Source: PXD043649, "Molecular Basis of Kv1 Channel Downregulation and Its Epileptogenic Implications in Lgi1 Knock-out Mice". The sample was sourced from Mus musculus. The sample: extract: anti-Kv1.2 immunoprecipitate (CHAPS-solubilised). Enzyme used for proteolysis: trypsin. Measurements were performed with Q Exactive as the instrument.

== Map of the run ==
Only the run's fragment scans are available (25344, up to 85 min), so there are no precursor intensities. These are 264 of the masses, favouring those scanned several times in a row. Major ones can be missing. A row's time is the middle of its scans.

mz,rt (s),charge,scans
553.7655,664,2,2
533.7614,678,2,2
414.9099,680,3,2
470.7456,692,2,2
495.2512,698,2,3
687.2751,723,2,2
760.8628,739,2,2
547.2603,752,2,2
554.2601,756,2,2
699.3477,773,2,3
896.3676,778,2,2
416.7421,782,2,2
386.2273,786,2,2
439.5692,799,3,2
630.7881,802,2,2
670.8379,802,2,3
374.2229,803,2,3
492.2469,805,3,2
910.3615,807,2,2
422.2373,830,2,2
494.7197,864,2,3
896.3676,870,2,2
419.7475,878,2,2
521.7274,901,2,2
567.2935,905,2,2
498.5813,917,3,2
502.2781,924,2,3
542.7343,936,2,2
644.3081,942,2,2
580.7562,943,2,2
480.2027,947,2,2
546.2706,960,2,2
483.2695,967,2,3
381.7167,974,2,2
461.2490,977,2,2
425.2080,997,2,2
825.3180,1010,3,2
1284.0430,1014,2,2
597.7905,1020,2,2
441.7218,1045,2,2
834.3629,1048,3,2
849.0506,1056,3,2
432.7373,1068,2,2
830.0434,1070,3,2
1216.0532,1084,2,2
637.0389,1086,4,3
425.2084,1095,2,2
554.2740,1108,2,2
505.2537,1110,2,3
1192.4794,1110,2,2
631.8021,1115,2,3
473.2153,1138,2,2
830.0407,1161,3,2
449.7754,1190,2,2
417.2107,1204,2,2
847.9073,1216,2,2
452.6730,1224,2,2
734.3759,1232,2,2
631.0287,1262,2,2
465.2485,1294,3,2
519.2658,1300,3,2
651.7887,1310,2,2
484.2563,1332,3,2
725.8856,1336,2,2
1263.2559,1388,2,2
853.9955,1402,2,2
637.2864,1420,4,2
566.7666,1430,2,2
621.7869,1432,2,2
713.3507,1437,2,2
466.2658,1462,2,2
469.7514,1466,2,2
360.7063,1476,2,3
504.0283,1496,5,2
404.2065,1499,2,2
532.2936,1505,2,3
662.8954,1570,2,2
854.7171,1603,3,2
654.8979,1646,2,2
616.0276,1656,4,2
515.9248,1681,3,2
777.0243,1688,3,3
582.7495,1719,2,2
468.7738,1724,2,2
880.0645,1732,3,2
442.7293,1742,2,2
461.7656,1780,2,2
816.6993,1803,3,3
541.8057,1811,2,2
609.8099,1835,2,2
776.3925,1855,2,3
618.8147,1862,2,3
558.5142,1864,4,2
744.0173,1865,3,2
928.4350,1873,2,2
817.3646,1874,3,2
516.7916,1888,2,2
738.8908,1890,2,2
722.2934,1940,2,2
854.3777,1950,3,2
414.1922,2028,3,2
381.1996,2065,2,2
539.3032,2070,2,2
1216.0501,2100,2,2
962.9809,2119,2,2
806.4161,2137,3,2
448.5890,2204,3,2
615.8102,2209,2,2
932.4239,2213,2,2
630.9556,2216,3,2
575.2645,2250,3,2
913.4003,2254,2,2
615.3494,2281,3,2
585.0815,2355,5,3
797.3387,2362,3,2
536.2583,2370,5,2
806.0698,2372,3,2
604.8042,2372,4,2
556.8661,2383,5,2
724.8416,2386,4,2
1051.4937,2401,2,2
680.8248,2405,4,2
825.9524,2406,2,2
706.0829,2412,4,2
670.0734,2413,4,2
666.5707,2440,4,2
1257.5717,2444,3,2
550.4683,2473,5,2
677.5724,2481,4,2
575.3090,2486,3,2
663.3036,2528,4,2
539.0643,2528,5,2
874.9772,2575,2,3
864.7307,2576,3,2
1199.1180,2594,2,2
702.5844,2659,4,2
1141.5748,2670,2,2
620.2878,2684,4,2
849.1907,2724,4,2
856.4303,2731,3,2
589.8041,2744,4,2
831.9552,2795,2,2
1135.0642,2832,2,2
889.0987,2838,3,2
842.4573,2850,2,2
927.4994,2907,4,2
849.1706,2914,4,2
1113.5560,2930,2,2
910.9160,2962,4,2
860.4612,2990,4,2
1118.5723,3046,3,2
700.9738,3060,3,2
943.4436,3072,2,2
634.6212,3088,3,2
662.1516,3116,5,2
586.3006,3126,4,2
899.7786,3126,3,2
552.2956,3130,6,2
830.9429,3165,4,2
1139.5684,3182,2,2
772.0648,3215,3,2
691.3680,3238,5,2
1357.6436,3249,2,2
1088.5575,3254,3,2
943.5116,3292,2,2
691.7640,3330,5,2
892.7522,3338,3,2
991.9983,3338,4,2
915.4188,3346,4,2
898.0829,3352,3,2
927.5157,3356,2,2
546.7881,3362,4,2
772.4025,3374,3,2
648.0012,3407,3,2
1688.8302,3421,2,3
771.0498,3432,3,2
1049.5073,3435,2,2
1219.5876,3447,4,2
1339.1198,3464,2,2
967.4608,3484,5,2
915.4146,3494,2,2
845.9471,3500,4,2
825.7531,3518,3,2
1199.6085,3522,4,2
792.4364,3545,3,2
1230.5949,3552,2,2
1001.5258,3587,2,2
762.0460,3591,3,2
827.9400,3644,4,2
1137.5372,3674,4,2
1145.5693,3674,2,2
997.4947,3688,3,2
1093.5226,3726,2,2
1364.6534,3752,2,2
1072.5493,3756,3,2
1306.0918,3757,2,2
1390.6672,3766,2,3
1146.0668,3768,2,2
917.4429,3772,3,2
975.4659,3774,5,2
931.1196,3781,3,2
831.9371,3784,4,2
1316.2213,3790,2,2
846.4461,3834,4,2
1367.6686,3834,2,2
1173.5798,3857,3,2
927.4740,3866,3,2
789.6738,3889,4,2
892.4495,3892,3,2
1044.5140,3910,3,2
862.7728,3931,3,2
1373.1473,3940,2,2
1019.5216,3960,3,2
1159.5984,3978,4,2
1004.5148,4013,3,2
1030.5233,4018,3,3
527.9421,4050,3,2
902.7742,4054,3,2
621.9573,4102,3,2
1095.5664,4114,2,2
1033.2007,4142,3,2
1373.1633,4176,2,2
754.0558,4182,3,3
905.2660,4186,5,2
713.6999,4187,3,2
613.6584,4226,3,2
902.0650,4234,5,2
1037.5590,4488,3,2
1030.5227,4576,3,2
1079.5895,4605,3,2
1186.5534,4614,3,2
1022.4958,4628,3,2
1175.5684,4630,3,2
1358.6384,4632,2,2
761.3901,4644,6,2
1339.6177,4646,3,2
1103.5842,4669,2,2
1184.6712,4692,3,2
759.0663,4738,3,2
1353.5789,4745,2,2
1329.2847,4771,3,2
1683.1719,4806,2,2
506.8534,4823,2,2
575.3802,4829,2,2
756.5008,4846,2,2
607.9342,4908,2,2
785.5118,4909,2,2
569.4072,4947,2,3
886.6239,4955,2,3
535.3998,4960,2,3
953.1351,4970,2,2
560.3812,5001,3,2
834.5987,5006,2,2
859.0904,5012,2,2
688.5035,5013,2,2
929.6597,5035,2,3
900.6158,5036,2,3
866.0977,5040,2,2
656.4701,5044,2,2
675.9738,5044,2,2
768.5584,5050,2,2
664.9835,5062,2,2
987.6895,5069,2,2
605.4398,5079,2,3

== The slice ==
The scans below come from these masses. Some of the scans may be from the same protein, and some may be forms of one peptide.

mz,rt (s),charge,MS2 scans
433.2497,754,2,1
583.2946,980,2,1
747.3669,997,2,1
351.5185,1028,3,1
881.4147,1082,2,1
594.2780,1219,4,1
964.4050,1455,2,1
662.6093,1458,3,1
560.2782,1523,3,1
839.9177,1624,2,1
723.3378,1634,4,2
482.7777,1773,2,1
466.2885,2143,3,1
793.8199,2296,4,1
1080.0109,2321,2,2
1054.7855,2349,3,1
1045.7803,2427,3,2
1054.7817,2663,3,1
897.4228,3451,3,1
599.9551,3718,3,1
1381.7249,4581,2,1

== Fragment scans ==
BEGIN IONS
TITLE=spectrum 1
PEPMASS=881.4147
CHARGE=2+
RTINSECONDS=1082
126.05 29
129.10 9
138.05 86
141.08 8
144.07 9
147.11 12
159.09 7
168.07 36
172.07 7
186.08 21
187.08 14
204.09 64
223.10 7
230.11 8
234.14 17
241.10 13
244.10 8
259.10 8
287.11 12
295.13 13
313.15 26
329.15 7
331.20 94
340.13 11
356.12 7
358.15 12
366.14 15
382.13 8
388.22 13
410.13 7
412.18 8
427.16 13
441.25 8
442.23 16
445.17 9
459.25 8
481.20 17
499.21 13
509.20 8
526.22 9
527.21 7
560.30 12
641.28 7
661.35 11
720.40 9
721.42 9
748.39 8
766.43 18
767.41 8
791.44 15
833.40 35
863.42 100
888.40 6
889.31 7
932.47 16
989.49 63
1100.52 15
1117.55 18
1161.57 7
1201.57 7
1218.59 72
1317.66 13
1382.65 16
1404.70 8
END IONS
Annotated peaks: 331.20 [y3]; 1218.59 [y11]; 989.49 [y9]; 833.40 [y7]; 313.15 [internal QPS]; 1117.55 [y10]; 234.14 [y2]; 932.47 [y8]; 442.23 [y4-17]; 1100.52 [y10-17]; 1317.66 [y12]; 427.16 [b5-18]; 147.11 [y1]; 560.30 [y5]; 661.35 [y6]; 445.17 [b5]; 526.22 [b6-18]; 1404.70 [y13]; 259.10 [internal GNS]; 441.25 [y4-18]; 459.25 [y4]; 1201.57 [y11-17]; 527.21 [b6-17]
Peptide call: ADGNSVTQGVD[Carbamidomethyl]TTQPSK
Confidence in the match: 90%

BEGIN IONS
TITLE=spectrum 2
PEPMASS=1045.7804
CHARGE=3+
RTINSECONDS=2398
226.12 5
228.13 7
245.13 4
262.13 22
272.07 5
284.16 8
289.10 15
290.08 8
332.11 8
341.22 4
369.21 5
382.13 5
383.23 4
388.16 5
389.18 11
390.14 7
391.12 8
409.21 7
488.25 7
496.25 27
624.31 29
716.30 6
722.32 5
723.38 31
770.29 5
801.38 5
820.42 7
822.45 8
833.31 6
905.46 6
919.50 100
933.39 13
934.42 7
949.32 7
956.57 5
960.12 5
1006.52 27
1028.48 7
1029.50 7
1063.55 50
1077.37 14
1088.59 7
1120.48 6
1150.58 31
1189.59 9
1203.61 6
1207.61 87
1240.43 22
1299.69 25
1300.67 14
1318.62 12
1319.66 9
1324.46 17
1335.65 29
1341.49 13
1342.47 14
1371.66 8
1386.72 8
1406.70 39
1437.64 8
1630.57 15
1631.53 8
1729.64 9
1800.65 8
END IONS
Annotated peaks: 919.50 [y8]; 1207.61 [y12]; 1063.55 [y10]; 1406.70 [y14]; 723.38 [y6]; 1150.58 [y11]; 1335.65 [y13]; 624.31 [y5]; 1006.52 [y9]; 496.25 [y4]; 1240.43 [b10]; 1324.46 [b11-17]; 1630.57 [b13]; 1077.37 [b9]; 1341.49 [b11]; 1318.62 [y13-17]; 1729.64 [b14]; 1189.59 [y12-18]; 290.08 [internal C[Carbamidomethyl]Q[Deamidated]]; 284.16 [internal SPV]; 332.11 [b3]; 391.12 [internal TC[Carbamidomethyl]Q[Deamidated]]; 822.45 [y7]; 1800.65 [b15]; 409.21 [y3]; 228.13 [internal VQ]; 833.31 [b7]; 382.13 [internal HDE]; 245.13 [y2-17]
Peptide call: SDEYNSHDEYTC[Carbamidomethyl]Q[Deamidated]VAQGSGSPVVQSFSR
Confidence in the match: 70%
Close rivals: SDEYN[Deamidated]SHDEYTC[Carbamidomethyl]QVAQGSGSPVVQSFSR (10%)
The fragments leave the site open.

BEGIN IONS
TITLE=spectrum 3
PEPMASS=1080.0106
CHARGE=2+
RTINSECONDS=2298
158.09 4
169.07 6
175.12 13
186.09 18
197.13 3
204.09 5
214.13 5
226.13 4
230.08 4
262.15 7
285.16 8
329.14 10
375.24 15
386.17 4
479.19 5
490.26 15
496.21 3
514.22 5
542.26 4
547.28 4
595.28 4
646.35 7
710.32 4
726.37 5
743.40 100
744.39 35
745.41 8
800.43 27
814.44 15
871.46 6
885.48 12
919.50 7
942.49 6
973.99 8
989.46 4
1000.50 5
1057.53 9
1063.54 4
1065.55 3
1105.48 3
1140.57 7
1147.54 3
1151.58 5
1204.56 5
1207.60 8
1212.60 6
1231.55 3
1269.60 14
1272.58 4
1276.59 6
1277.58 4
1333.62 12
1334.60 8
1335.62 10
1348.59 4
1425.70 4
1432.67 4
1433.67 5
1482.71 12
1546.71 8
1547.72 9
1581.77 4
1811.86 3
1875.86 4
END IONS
Annotated peaks: 743.40 [y7]; 186.09 [b2]; 375.24 [y3]; 490.26 [y4]; 814.44 [y8]; 1269.60 [y12-64]; 175.12 [y1]; 1333.62 [y12]; 885.48 [y9]; 329.14 [internal DVN]; 1547.72 [y14+i]; 1057.53 [y10]; 1546.71 [y14]; 285.16 [b3]; 262.15 [y2]; 1140.57 [y11-64]; 646.35 [y6]; 1204.56 [y11]; 1433.67 [y13+i]; 514.22 [b6]; 726.37 [y7-17]; 230.08 [internal GGD]; 386.17 [internal GDVN]; 595.28 [b7-18]; 710.32 [b8-17]; 158.09 [a2]; 1432.67 [y13]; 496.21 [b6-18]
Peptide call: GQVGGDVNVEM[Oxidation]D[Carbamidomethyl]AAPGVDLSR
Confidence in the match: 55%
Close rivals: GQVGGDVNVE[Carbamidomethyl]M[Oxidation]DAAPGVDLSR (15%)
The fragments leave the site open.
Source protein: Keratin, type I cytoskeletal 14 (KRT14, P02533, Homo sapiens) (or a close relative), a common contaminant, if the peptide is right

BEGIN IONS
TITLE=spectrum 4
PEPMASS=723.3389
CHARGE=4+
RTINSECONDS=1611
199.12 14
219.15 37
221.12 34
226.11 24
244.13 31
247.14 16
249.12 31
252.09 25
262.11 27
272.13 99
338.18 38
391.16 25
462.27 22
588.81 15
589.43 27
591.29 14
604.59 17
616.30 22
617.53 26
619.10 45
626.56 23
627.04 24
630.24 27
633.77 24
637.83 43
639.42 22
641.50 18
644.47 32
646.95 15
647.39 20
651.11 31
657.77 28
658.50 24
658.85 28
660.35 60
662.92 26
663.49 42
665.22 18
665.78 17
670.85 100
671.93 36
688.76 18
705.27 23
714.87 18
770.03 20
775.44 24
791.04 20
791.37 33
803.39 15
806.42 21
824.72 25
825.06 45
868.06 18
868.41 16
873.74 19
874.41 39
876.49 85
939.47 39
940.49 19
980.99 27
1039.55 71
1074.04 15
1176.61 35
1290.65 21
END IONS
Annotated peaks: 272.13 [b3]; 876.49 [y7]; 1039.55 [y8]; 825.06 [y20^3+i]; 939.47 [y15^2]; 1176.61 [y9]; 791.37 [y19^3+i]; 244.13 [a3]; 824.72 [y20^3]; 775.44 [y6]; 462.27 [y4]; 806.42 [y13^2]; 1290.65 [y10]; 791.04 [y19^3]; 647.39 [y5]; 873.74 [y21^3]; 588.81 [y9^2]
Peptide call: GDVFTC[Carbamidomethyl]SVM[Oxidation]HEALHNHYTQK[Carbamidomethyl]SISR
Confidence in the match: 75%

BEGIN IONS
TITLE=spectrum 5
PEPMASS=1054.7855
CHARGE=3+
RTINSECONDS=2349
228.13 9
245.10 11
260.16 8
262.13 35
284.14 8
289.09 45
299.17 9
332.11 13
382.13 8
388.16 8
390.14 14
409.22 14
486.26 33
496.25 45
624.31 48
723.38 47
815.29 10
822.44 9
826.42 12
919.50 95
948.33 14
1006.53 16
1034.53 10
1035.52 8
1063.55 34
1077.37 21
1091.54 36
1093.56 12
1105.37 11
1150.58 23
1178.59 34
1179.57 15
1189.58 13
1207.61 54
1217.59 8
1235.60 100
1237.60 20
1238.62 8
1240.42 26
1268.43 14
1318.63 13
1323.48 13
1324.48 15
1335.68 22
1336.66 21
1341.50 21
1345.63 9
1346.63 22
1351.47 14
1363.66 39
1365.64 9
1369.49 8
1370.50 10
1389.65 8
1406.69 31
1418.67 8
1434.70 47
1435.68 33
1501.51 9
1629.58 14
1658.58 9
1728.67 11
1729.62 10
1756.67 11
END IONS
Annotated peaks: 1235.60 [y12]; 919.50 [y8]; 624.31 [y5]; 1434.70 [y14]; 723.38 [y6]; 289.09 [internal C[Carbamidomethyl]Q]; 496.25 [y4]; 1363.66 [y13]; 1063.55 [y10]; 1178.59 [y11]; 1240.42 [b10]; 1346.63 [y13-17]; 1341.50 [b11]; 1077.37 [b9]; 1006.53 [y9]; 1324.48 [b11-17]; 409.22 [y3]; 1629.58 [b13]; 948.33 [b8]; 390.14 [internal TC[Carbamidomethyl]Q]; 332.11 [b3]; 1323.48 [b11-18]; 815.29 [b13^2]; 822.44 [y7]; 1501.51 [b12]; 228.13 [internal QV]; 299.17 [internal QVA]; 1345.63 [y13-18]; 1217.59 [y12-18]; 388.16 [internal C[Carbamidomethyl]QV]; 382.13 [internal HDE]
Peptide call: SDEYNSHDEYTC[Carbamidomethyl]QVAQGS[Formyl]GSPVVQSFSR
Confidence in the match: 50%
Close rivals: SDEYNSHDEYTC[Carbamidomethyl]QVAQGSGS[Formyl]PVVQSFSR (35%)
The fragments leave the site open.

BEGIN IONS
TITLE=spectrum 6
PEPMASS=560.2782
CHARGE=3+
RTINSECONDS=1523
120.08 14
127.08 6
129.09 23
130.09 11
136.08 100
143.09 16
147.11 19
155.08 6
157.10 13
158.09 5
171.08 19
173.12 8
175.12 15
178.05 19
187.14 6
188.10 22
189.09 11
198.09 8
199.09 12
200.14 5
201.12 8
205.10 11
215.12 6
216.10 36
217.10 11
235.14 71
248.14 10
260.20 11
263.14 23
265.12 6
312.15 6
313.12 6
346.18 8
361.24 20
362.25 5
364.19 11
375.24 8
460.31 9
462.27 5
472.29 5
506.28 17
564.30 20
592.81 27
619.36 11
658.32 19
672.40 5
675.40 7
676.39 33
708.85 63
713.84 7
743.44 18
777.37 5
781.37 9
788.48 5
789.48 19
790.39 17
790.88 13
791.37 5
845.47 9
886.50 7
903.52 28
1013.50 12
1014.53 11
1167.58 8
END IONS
Annotated peaks: 136.08 [imm Y]; 235.14 [a2]; 708.85 [y12^2]; 592.81 [y10^2]; 263.14 [b2]; 564.30 [y9^2]; 658.32 [y11^2]; 175.12 [y1]; 1013.50 [y8-17]; 364.19 [b3]; 781.37 [y13-18^2]; 346.18 [b3-18]; 1167.58 [y10-17]; 155.08 [internal GP]; 265.12 [internal YT]; 777.37 [y6]; 158.09 [y1-17]; 462.27 [y4]
Peptide call: VYTMGPPRE[Carbamidomethyl]ELSSR
Confidence in the match: 55%
Close rivals: VYTMGPPREE[Carbamidomethyl]LSSR (15%)
The fragments leave the site open.

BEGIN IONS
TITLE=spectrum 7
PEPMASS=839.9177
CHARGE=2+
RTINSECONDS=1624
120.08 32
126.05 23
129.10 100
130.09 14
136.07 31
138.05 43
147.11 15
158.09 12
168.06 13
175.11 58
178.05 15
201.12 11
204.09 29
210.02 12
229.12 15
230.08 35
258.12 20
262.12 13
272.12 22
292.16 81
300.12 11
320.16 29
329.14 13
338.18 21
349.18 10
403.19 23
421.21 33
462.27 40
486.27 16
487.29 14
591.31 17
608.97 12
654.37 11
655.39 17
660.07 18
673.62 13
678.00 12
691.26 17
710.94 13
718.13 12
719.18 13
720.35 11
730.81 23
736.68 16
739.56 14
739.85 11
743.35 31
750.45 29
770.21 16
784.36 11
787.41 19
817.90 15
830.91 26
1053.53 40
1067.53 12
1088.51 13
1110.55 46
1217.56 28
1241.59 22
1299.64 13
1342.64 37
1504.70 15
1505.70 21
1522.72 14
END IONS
Annotated peaks: 129.10 [a1]; 292.16 [a2]; 1110.55 [y10-17]; 1053.53 [y9-17]; 462.27 [y4]; 1342.64 [y12-17]; 421.21 [b3]; 136.07 [imm Y]; 320.16 [b2]; 1217.56 [b10]; 830.91 [parent-18^2]; 403.19 [b3-18]; 1241.59 [y11-17]; 1505.70 [y13-17]; 591.31 [y5]; 1504.70 [b13]; 1522.72 [y13]; 1088.51 [b9]; 158.09 [y1-17]; 201.12 [internal LS]; 720.35 [y6]; 349.18 [y3]
Peptide call: [Carbamidomethyl]-VYTMGPPREELSSR
Confidence in the match: 85%

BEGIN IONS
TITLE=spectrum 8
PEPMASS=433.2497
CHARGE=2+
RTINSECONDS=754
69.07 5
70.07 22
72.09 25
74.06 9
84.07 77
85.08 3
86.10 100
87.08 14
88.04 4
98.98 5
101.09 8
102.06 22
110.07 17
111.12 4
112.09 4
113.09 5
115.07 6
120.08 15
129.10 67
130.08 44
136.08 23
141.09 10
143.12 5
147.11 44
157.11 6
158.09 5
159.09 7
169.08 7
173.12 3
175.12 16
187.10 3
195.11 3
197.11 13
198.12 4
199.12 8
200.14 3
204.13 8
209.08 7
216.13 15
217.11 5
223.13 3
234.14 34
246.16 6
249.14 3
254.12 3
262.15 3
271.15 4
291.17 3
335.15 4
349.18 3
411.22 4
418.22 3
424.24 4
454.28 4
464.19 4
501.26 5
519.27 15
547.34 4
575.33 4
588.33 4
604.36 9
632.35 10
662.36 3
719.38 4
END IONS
Annotated peaks: 86.10 [imm L/I]; 129.10 [y1-18]; 130.08 [y1-17]; 234.14 [y2]; 519.27 [b4]; 216.13 [y2-18]; 120.08 [imm F]; 632.35 [b5]; 604.36 [a5]; 74.06 [imm T]; 501.26 [b4-18]; 271.15 [b2]; 424.24 [parent-18^2]; 719.38 [b6]; 112.09 [imm R-17]; 254.12 [b2-17]; 418.22 [b3]
Peptide call: [Carbamidomethyl]-GRFTISK
Confidence in the match: 60%

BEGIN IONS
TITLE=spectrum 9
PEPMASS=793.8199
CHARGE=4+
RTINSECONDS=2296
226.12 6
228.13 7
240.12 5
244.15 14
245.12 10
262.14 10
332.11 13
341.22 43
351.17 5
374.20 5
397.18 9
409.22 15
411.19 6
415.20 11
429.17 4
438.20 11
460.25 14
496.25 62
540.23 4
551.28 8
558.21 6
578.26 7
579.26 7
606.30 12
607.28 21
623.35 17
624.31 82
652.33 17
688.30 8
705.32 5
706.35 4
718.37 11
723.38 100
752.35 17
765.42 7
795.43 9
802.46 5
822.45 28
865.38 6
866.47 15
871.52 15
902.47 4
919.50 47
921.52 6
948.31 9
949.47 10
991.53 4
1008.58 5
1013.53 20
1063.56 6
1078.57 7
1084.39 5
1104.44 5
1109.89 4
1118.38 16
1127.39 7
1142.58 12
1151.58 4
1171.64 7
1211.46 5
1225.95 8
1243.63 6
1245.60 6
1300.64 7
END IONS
Annotated peaks: 723.38 [y6]; 624.31 [y5]; 496.25 [y4]; 919.50 [y8]; 822.45 [y7]; 607.28 [y5-17]; 1118.38 [b20-18^2]; 409.22 [y3]; 460.25 [y8^2]; 332.11 [b3]; 606.30 [y5-18]; 245.12 [y2-17]; 1127.39 [b20^2]; 1063.56 [y10]; 706.35 [y6-17]; 902.47 [y8-17]
Peptide call: SDEYNSHDEYTC[Carbamidomethyl]QVAQGSGSPVVQSFSR with a calcium ion in place of two protons (+37.947 Da) (unlocalised)
Confidence in the match: 40%

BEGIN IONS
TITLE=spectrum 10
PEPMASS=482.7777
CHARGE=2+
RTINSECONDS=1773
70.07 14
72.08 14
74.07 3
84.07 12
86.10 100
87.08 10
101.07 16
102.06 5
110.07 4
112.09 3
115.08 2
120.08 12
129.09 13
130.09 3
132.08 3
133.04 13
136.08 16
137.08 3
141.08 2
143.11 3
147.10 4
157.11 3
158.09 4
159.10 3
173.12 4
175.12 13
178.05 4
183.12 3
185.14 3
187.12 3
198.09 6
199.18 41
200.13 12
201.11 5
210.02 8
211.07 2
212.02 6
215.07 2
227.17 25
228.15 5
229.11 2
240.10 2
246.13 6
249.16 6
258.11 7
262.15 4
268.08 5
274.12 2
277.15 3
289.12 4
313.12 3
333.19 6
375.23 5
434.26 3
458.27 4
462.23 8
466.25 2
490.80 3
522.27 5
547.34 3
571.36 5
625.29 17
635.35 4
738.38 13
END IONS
Annotated peaks: 86.10 [imm L/I]; 199.18 [a2]; 227.17 [b2]; 625.29 [y5]; 136.08 [imm Y]; 175.12 [y1]; 738.38 [y6]; 462.23 [y4]; 158.09 [y1-17]; 112.09 [imm R-17]
Peptide call: LLIYTQ[Deamidated]GR
Confidence in the match: 95%
Source protein: Protein broad-minded (Tbc1d32, Q3URV1)

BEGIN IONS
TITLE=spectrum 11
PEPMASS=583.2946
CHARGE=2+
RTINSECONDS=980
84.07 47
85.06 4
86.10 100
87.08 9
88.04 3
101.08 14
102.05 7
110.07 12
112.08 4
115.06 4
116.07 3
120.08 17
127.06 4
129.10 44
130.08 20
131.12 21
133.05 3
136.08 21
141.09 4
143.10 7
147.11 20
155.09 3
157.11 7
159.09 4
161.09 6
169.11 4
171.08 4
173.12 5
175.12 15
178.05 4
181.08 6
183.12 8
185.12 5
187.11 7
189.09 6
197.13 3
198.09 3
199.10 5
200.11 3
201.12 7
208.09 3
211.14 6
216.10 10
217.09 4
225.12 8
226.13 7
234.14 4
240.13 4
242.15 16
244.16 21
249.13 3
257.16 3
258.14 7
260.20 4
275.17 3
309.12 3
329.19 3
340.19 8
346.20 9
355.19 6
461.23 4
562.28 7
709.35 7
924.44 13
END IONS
Annotated peaks: 86.10 [imm L/I]; 120.08 [imm F]; 242.15 [b2]; 175.12 [y1]; 924.44 [y7]; 225.12 [b2-17]; 562.28 [y4]; 709.35 [y5]; 329.19 [b3]
Peptide call: QLSQFC[Carbamidomethyl]LNR
Confidence in the match: 98%
Source protein: FXYD domain-containing ion transport regulator 5 (Fxyd5, P97808)

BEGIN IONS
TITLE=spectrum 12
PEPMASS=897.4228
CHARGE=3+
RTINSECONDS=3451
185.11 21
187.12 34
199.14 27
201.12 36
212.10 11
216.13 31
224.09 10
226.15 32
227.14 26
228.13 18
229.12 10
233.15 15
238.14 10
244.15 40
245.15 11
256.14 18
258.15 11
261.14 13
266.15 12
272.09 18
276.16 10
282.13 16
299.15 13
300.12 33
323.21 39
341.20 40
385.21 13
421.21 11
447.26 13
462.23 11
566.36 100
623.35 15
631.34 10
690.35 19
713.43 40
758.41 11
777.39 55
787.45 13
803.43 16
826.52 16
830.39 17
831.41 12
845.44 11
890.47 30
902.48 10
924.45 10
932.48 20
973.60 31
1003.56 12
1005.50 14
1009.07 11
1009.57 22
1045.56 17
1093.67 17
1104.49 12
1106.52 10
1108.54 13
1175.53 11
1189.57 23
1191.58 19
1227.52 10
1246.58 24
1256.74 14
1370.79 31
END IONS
Annotated peaks: 201.12 [b2]; 690.35 [y6]; 1191.58 [y10]; 830.39 [y24^3]; 258.15 [b3]
Peptide call: ISGAGMERM[Oxidation]GAGLGHGMDRVGSEIER selected as M+1
Confidence in the match: 10%
Close rivals: ISGAGM[Oxidation]ERMGAGLGHGMDRVGSEIER selected as M+1 (10%); ISGAGMERMGAGLGHGM[Oxidation]DRVGSEIER selected as M+1 (10%)
The fragments leave the site open.
Source protein: Heterogeneous nuclear ribonucleoprotein M (Hnrnpm, Q9D0E1), if the peptide is right

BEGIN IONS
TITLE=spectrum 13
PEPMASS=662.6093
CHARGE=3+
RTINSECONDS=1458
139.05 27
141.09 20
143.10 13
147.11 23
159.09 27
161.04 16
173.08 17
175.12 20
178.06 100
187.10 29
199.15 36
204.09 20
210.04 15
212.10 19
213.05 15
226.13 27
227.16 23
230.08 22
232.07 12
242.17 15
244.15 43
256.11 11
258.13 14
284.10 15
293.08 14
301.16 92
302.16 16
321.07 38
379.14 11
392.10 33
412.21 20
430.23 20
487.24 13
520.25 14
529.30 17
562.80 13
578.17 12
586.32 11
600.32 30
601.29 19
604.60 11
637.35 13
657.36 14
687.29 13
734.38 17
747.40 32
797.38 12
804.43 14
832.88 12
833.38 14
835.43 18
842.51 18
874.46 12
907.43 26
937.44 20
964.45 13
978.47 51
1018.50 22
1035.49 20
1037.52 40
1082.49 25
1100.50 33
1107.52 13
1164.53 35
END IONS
Annotated peaks: 978.47 [y9]; 321.07 [b2]; 392.10 [b3]; 747.40 [y7]; 907.43 [y8]; 147.11 [y1]; 430.23 [y4]; 412.21 [y4-18]; 529.30 [y5]; 833.38 [y15^2]; 293.08 [a2]; 1107.52 [y10]; 578.17 [b5]; 379.14 [internal AC[Carbamidomethyl]F]
Peptide call: C[Carbamidomethyl]C[Carbamidomethyl]AADDK[Carboxymethyl]EAC[Carbamidomethyl]FAVEGPK
Confidence in the match: 75%
Source protein: Albumin (ALB, P02769, Bos taurus), a common contaminant, if the peptide is right

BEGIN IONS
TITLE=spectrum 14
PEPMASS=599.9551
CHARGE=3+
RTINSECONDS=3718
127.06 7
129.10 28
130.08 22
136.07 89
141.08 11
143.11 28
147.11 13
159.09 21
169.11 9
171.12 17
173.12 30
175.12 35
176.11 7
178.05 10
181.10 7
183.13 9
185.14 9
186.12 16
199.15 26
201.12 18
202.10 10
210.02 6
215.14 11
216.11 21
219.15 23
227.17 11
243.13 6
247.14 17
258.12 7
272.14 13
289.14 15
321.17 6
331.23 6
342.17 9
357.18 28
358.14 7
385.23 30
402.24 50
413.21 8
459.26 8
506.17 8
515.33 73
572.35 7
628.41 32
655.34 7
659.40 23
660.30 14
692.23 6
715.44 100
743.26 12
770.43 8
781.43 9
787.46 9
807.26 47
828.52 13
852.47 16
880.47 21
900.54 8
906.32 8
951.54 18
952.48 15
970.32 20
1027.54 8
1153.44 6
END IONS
Annotated peaks: 715.44 [y6]; 136.07 [imm Y]; 515.33 [y4]; 402.24 [y3]; 807.26 [b6]; 175.12 [y1]; 628.41 [y5]; 970.32 [b7]; 201.12 [internal LS]; 828.52 [y7]; 743.26 [b6-64]; 227.17 [internal LI]; 906.32 [b7-64]; 506.17 [b4]; 692.23 [b5]
Peptide call: M[Oxidation]PC[Carbamidomethyl]TE[Carbamidomethyl]DYLSLILNR
Confidence in the match: 65%
Close rivals: [Carbamidomethyl]-M[Oxidation]PC[Carbamidomethyl]TEDYLSLILNR (15%); M[Oxidation]PC[Carbamidomethyl]TED[Carbamidomethyl]YLSLILNR (10%)
The fragments leave the site open.
Source protein: Albumin (ALB, P02769, Bos taurus), a common contaminant

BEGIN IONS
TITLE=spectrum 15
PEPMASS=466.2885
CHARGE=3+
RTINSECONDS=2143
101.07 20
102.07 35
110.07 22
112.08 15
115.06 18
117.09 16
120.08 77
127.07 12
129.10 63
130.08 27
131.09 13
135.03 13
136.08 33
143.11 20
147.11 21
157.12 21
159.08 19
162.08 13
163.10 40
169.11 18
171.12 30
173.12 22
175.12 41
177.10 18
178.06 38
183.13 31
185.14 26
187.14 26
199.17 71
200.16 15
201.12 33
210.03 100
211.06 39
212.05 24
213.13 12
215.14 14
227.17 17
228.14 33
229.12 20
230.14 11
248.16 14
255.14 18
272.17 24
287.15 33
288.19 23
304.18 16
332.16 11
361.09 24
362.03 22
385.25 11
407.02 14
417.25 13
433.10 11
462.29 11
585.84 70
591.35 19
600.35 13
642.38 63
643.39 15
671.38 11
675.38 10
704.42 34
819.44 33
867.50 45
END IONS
Annotated peaks: 120.08 [imm F]; 585.84 [y10^2]; 642.38 [y11^2]; 867.50 [y8]; 175.12 [y1]; 272.17 [y2]; 255.14 [y2-17]; 600.35 [y5]; 385.25 [y3]; 671.38 [y6]
Peptide call: ILFRPVASQLPR
Confidence in the match: 99%
Source protein: Prohibitin 1 (Phb1, P67778)

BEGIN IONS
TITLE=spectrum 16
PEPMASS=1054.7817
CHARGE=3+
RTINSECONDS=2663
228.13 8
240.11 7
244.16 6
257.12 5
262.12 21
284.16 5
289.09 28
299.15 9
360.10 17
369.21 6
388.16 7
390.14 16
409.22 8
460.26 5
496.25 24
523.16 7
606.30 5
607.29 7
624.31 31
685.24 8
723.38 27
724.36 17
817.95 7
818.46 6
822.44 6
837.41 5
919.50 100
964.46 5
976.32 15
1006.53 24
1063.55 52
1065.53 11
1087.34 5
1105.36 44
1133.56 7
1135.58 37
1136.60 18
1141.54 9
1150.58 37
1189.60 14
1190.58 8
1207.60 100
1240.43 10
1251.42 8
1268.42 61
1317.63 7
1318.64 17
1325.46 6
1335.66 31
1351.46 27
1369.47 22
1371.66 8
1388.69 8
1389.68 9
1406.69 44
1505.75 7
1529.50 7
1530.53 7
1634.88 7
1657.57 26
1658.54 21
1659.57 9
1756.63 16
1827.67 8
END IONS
Annotated peaks: 919.50 [y8]; 1207.60 [y12]; 1268.42 [b10]; 1063.55 [y10]; 1105.36 [b9]; 1406.69 [y14]; 1150.58 [y11]; 1335.66 [y13]; 624.31 [y5]; 289.09 [internal C[Carbamidomethyl]Q]; 723.38 [y6]; 1351.46 [b11-18]; 1657.57 [b13]; 496.25 [y4]; 1006.53 [y9]; 1369.47 [b11]; 1318.64 [y13-17]; 360.10 [b3]; 390.14 [internal TC[Carbamidomethyl]Q]; 1756.63 [b14]; 976.32 [b8]; 1189.60 [y12-18]; 1240.43 [a10]; 1389.68 [y14-17]; 1190.58 [y12-17]; 685.24 [b11^2]; 409.22 [y3]; 1827.67 [b15]; 1388.69 [y14-18]; 228.13 [internal QV]; 388.16 [internal C[Carbamidomethyl]QV]; 1529.50 [b12]; 607.29 [y5-17]; 523.16 [b4]; 1317.63 [y13-18]; 1133.56 [y11-17]; 1505.75 [y15]; 240.11 [y4-17^2]; 822.44 [y7]; 257.12 [internal AQG]; 284.16 [internal SPV]; 460.26 [y8^2]; 1087.34 [b9-18]; 606.30 [y5-18]
Peptide call: S[Formyl]DEYNSHDEYTC[Carbamidomethyl]QVAQGSGSPVVQSFSR
Confidence in the match: 55%
Close rivals: [Formyl]-SDEYNSHDEYTC[Carbamidomethyl]QVAQGSGSPVVQSFSR (25%)
The fragments leave the site open.

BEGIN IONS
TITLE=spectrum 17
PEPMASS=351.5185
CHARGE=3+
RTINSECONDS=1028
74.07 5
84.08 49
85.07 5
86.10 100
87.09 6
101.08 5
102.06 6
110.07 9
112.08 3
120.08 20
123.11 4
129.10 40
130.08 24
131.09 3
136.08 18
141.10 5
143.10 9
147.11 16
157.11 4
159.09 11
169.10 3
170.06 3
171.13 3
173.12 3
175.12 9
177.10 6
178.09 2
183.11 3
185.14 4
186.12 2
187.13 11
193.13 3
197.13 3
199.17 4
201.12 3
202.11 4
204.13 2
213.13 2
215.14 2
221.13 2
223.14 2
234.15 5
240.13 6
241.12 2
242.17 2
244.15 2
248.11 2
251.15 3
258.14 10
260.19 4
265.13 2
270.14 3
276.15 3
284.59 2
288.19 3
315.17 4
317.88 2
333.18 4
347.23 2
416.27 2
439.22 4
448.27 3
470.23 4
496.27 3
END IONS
Annotated peaks: 86.10 [imm L/I]; 129.10 [y1-18]; 136.08 [imm Y]; 147.11 [y1]; 258.14 [y2-18]; 439.22 [y3]; 276.15 [y2]
Peptide call: KIEGWYEK
Confidence in the match: 85%
Source protein: Keratin, type I cytoskeletal 26 (Krt26, Q3TRJ4) (or a close relative), a common contaminant

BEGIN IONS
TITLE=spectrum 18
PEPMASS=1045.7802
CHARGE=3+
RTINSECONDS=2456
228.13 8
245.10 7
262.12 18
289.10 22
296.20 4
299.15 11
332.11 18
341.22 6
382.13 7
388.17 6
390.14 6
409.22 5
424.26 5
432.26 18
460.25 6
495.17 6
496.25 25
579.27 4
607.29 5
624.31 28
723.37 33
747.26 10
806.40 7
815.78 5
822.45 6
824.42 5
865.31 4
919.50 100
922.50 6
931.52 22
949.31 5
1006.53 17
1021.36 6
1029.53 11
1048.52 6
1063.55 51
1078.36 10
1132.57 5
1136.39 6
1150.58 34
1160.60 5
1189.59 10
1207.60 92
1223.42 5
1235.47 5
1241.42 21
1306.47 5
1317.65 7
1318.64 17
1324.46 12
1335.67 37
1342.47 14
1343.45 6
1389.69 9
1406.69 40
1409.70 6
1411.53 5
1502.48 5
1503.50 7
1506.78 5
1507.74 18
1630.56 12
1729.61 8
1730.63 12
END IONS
Annotated peaks: 919.50 [y8]; 1207.60 [y12]; 1063.55 [y10]; 1406.69 [y14]; 1335.67 [y13]; 1150.58 [y11]; 723.37 [y6]; 624.31 [y5]; 496.25 [y4]; 289.10 [internal C[Carbamidomethyl]Q]; 1241.42 [b10]; 332.11 [b3]; 1006.53 [y9]; 1318.64 [y13-17]; 1342.47 [b11]; 1324.46 [b11-18]; 1630.56 [b13]; 1078.36 [b9]; 1189.59 [y12-18]; 1389.69 [y14-17]; 228.13 [internal QV]; 1729.61 [b14]; 382.13 [internal HDE]; 1317.65 [y13-18]; 822.45 [y7]; 390.14 [internal TC[Carbamidomethyl]Q]; 388.17 [internal C[Carbamidomethyl]QV]; 460.25 [y8^2]; 495.17 [b4]; 409.22 [y3]; 949.31 [b8]; 1223.42 [b10-18]; 1502.48 [b12]; 815.78 [b13^2]; 607.29 [y5-17]; 1132.57 [y11-18]; 424.26 [internal PVVQ]; 865.31 [b14^2]; 296.20 [internal PVV]
Peptide call: SDEYN[Deamidated]SHDEYTC[Carbamidomethyl]QVAQGSGSPVVQSFSR
Confidence in the match: 90%

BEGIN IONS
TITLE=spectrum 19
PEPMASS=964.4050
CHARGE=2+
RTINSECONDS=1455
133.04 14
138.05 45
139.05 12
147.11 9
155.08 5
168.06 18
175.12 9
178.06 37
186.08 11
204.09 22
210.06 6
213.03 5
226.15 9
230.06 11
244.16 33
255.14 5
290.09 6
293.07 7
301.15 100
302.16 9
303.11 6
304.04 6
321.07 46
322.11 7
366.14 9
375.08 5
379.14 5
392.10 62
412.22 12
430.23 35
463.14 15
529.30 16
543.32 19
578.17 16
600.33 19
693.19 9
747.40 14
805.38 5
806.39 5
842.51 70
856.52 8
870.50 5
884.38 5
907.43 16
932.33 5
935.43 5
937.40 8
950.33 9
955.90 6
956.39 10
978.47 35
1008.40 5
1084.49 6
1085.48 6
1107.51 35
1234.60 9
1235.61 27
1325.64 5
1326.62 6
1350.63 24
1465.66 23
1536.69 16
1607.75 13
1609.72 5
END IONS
Annotated peaks: 392.10 [b3]; 321.07 [b2]; 1107.51 [y10]; 430.23 [y4]; 978.47 [y9]; 1235.61 [y11]; 1350.63 [y12]; 1465.66 [y13]; 600.33 [y6]; 907.43 [y8]; 578.17 [b5]; 529.30 [y5]; 1536.69 [y14]; 463.14 [b4]; 747.40 [y7]; 133.04 [a1]; 412.22 [y4-18]; 147.11 [y1]; 950.33 [b8]; 226.15 [y2-18]; 693.19 [b6]; 293.07 [a2]; 303.11 [internal C[Carbamidomethyl]AA]; 884.38 [y16^2]; 932.33 [b8-18]; 155.08 [internal GP]; 379.14 [internal AC[Carbamidomethyl]F]
Peptide call: C[Carbamidomethyl]C[Carbamidomethyl]AADDKEAC[Carbamidomethyl]FAVEGPK
Confidence in the match: 99%
Source protein: Albumin (ALB, P02769, Bos taurus), a common contaminant

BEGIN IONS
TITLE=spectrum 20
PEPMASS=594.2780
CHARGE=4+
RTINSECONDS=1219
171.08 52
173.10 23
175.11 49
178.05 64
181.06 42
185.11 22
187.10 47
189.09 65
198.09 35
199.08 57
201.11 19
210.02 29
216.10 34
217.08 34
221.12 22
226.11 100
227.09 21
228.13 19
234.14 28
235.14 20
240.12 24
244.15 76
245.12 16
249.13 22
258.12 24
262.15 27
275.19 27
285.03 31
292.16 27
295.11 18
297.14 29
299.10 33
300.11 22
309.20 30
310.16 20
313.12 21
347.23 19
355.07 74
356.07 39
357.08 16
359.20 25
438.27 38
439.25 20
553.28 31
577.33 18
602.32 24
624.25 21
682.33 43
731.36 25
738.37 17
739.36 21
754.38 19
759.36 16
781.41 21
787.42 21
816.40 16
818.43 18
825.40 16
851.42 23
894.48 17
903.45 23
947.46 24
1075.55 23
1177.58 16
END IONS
Annotated peaks: 189.09 [a2]; 217.08 [b2]; 947.46 [y8]; 1075.55 [y9]; 624.25 [b6-18]; 818.43 [y7]; 738.37 [y13^2]
Peptide call: ESEPQAAADATEVKESTEEKPK
Confidence in the match: 60%
Source protein: Brain acid soluble protein 1 (Basp1, Q91XV3), if the peptide is right

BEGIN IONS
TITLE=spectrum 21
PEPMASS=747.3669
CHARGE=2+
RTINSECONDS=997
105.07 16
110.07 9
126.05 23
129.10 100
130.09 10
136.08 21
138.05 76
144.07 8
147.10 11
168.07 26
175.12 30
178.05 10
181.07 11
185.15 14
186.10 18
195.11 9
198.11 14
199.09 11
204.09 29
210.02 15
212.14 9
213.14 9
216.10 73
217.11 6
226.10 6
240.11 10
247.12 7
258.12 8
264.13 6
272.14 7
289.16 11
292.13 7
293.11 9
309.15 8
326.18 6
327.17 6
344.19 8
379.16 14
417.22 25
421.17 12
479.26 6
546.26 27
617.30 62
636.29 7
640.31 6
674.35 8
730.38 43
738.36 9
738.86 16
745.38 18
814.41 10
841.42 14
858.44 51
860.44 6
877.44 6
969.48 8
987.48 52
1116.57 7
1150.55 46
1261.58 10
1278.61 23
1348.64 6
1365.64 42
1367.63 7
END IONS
Annotated peaks: 617.30 [y5]; 730.38 [y6]; 175.12 [y1]; 546.26 [y4]; 417.22 [y3]; 738.86 [parent-18^2+i]; 289.16 [y2]; 738.36 [parent-18^2]
Peptide call: GSKMSC[Carbamidomethyl]LLAEQNR
Confidence in the match: 99%
Source protein: Protein strawberry notch homolog 2 (Sbno2, Q7TNB8)

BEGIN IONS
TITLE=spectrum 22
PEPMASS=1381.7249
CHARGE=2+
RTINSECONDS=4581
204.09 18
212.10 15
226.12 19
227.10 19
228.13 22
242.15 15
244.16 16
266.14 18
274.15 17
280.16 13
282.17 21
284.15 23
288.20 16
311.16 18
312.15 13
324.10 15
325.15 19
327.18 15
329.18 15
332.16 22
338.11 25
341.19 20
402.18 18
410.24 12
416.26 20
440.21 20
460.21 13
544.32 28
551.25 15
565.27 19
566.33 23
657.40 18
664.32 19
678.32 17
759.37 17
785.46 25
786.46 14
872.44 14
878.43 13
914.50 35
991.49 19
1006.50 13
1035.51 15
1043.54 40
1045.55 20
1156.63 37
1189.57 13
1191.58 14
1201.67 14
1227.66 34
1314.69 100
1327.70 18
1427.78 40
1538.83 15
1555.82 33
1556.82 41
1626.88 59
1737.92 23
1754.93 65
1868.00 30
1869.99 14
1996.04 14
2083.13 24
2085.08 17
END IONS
Annotated peaks: 1314.69 [y11]; 1556.82 [y13+i]; 1427.78 [y12]; 1043.54 [y8]; 1156.63 [y9]; 914.50 [y7]; 1227.66 [y10]; 1555.82 [y13]; 544.32 [y4]; 785.46 [y6]; 416.26 [y3]; 657.40 [y5]; 288.20 [y2]; 324.10 [b2]; 329.18 [internal QLS]; 1538.83 [y13-17]; 1189.57 [b10-18]
Peptide call: YC[Carbamidomethyl]VQLSQIQSQISALEEQLQQIR
Confidence in the match: 90%
Source protein: Keratin, type I cytoskeletal 10 (Krt10, P02535) (or a close relative), a common contaminant

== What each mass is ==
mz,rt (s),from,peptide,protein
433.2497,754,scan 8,[Carbamidomethyl]-GRFTISK (uncertain),-
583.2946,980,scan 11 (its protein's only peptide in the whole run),QLSQFC[Carbamidomethyl]LNR,Fxyd5 (rests on one peptide)
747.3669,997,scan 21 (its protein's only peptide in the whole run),GSKMSC[Carbamidomethyl]LLAEQNR,Sbno2 (rests on one peptide)
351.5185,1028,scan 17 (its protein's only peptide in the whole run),KIEGWYEK,"Krt26 (or a close relative), a contaminant (rests on one peptide)"
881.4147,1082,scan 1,ADGNSVTQGVD[Carbamidomethyl]TTQPSK,-
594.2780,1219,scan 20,ESEPQAAADATEVKESTEEKPK (uncertain),"Basp1, if the peptide is right"
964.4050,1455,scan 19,C[Carbamidomethyl]C[Carbamidomethyl]AADDKEAC[Carbamidomethyl]FAVEGPK,"ALB of Bos taurus, a contaminant"
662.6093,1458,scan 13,C[Carbamidomethyl]C[Carbamidomethyl]AADDK[Carboxymethyl]EAC[Carbamidomethyl]FAVEGPK (uncertain),"ALB of Bos taurus, a contaminant, if the peptide is right"
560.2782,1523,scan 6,VYTMGPPRE[Carbamidomethyl]ELSSR (uncertain),-
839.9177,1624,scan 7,[Carbamidomethyl]-VYTMGPPREELSSR,-
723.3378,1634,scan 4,GDVFTC[Carbamidomethyl]SVM[Oxidation]HEALHNHYTQK[Carbamidomethyl]SISR (uncertain),-
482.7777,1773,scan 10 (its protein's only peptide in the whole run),LLIYTQ[Deamidated]GR,Tbc1d32 (rests on one peptide)
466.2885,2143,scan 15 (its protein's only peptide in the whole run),ILFRPVASQLPR,Phb1 (rests on one peptide)
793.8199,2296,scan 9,SDEYNSHDEYTC[Carbamidomethyl]QVAQGSGSPVVQSFSR with a calcium ion in place of two protons (+37.947 Da); the site is not settled (only a guess),-
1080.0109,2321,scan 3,GQVGGDVNVEM[Oxidation]D[Carbamidomethyl]AAPGVDLSR (uncertain),"KRT14 of Homo sapiens (or a close relative), a contaminant, if the peptide is right"
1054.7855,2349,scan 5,SDEYNSHDEYTC[Carbamidomethyl]QVAQGS[Formyl]GSPVVQSFSR (site uncertain),-
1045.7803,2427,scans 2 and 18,SDEYN[Deamidated]SHDEYTC[Carbamidomethyl]QVAQGSGSPVVQSFSR,-
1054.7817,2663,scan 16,S[Formyl]DEYNSHDEYTC[Carbamidomethyl]QVAQGSGSPVVQSFSR (uncertain),-
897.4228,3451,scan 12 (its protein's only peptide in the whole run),ISGAGMERM[Oxidation]GAGLGHGMDRVGSEIER selected as M+1 (only a guess),"Hnrnpm, if the peptide is right (rests on one peptide)"
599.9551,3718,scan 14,M[Oxidation]PC[Carbamidomethyl]TE[Carbamidomethyl]DYLSLILNR (site uncertain),"ALB of Bos taurus, a contaminant"
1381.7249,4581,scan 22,YC[Carbamidomethyl]VQLSQIQSQISALEEQLQQIR,"Krt10 (or a close relative), a contaminant"

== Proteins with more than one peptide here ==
- Scans 14 and 19: 2 peptides of Albumin (ALB, P02769, Bos taurus), a common contaminant. These scans cover residues 469-482 and 581-597 of its 607 residues. Scan 13 may belong here too.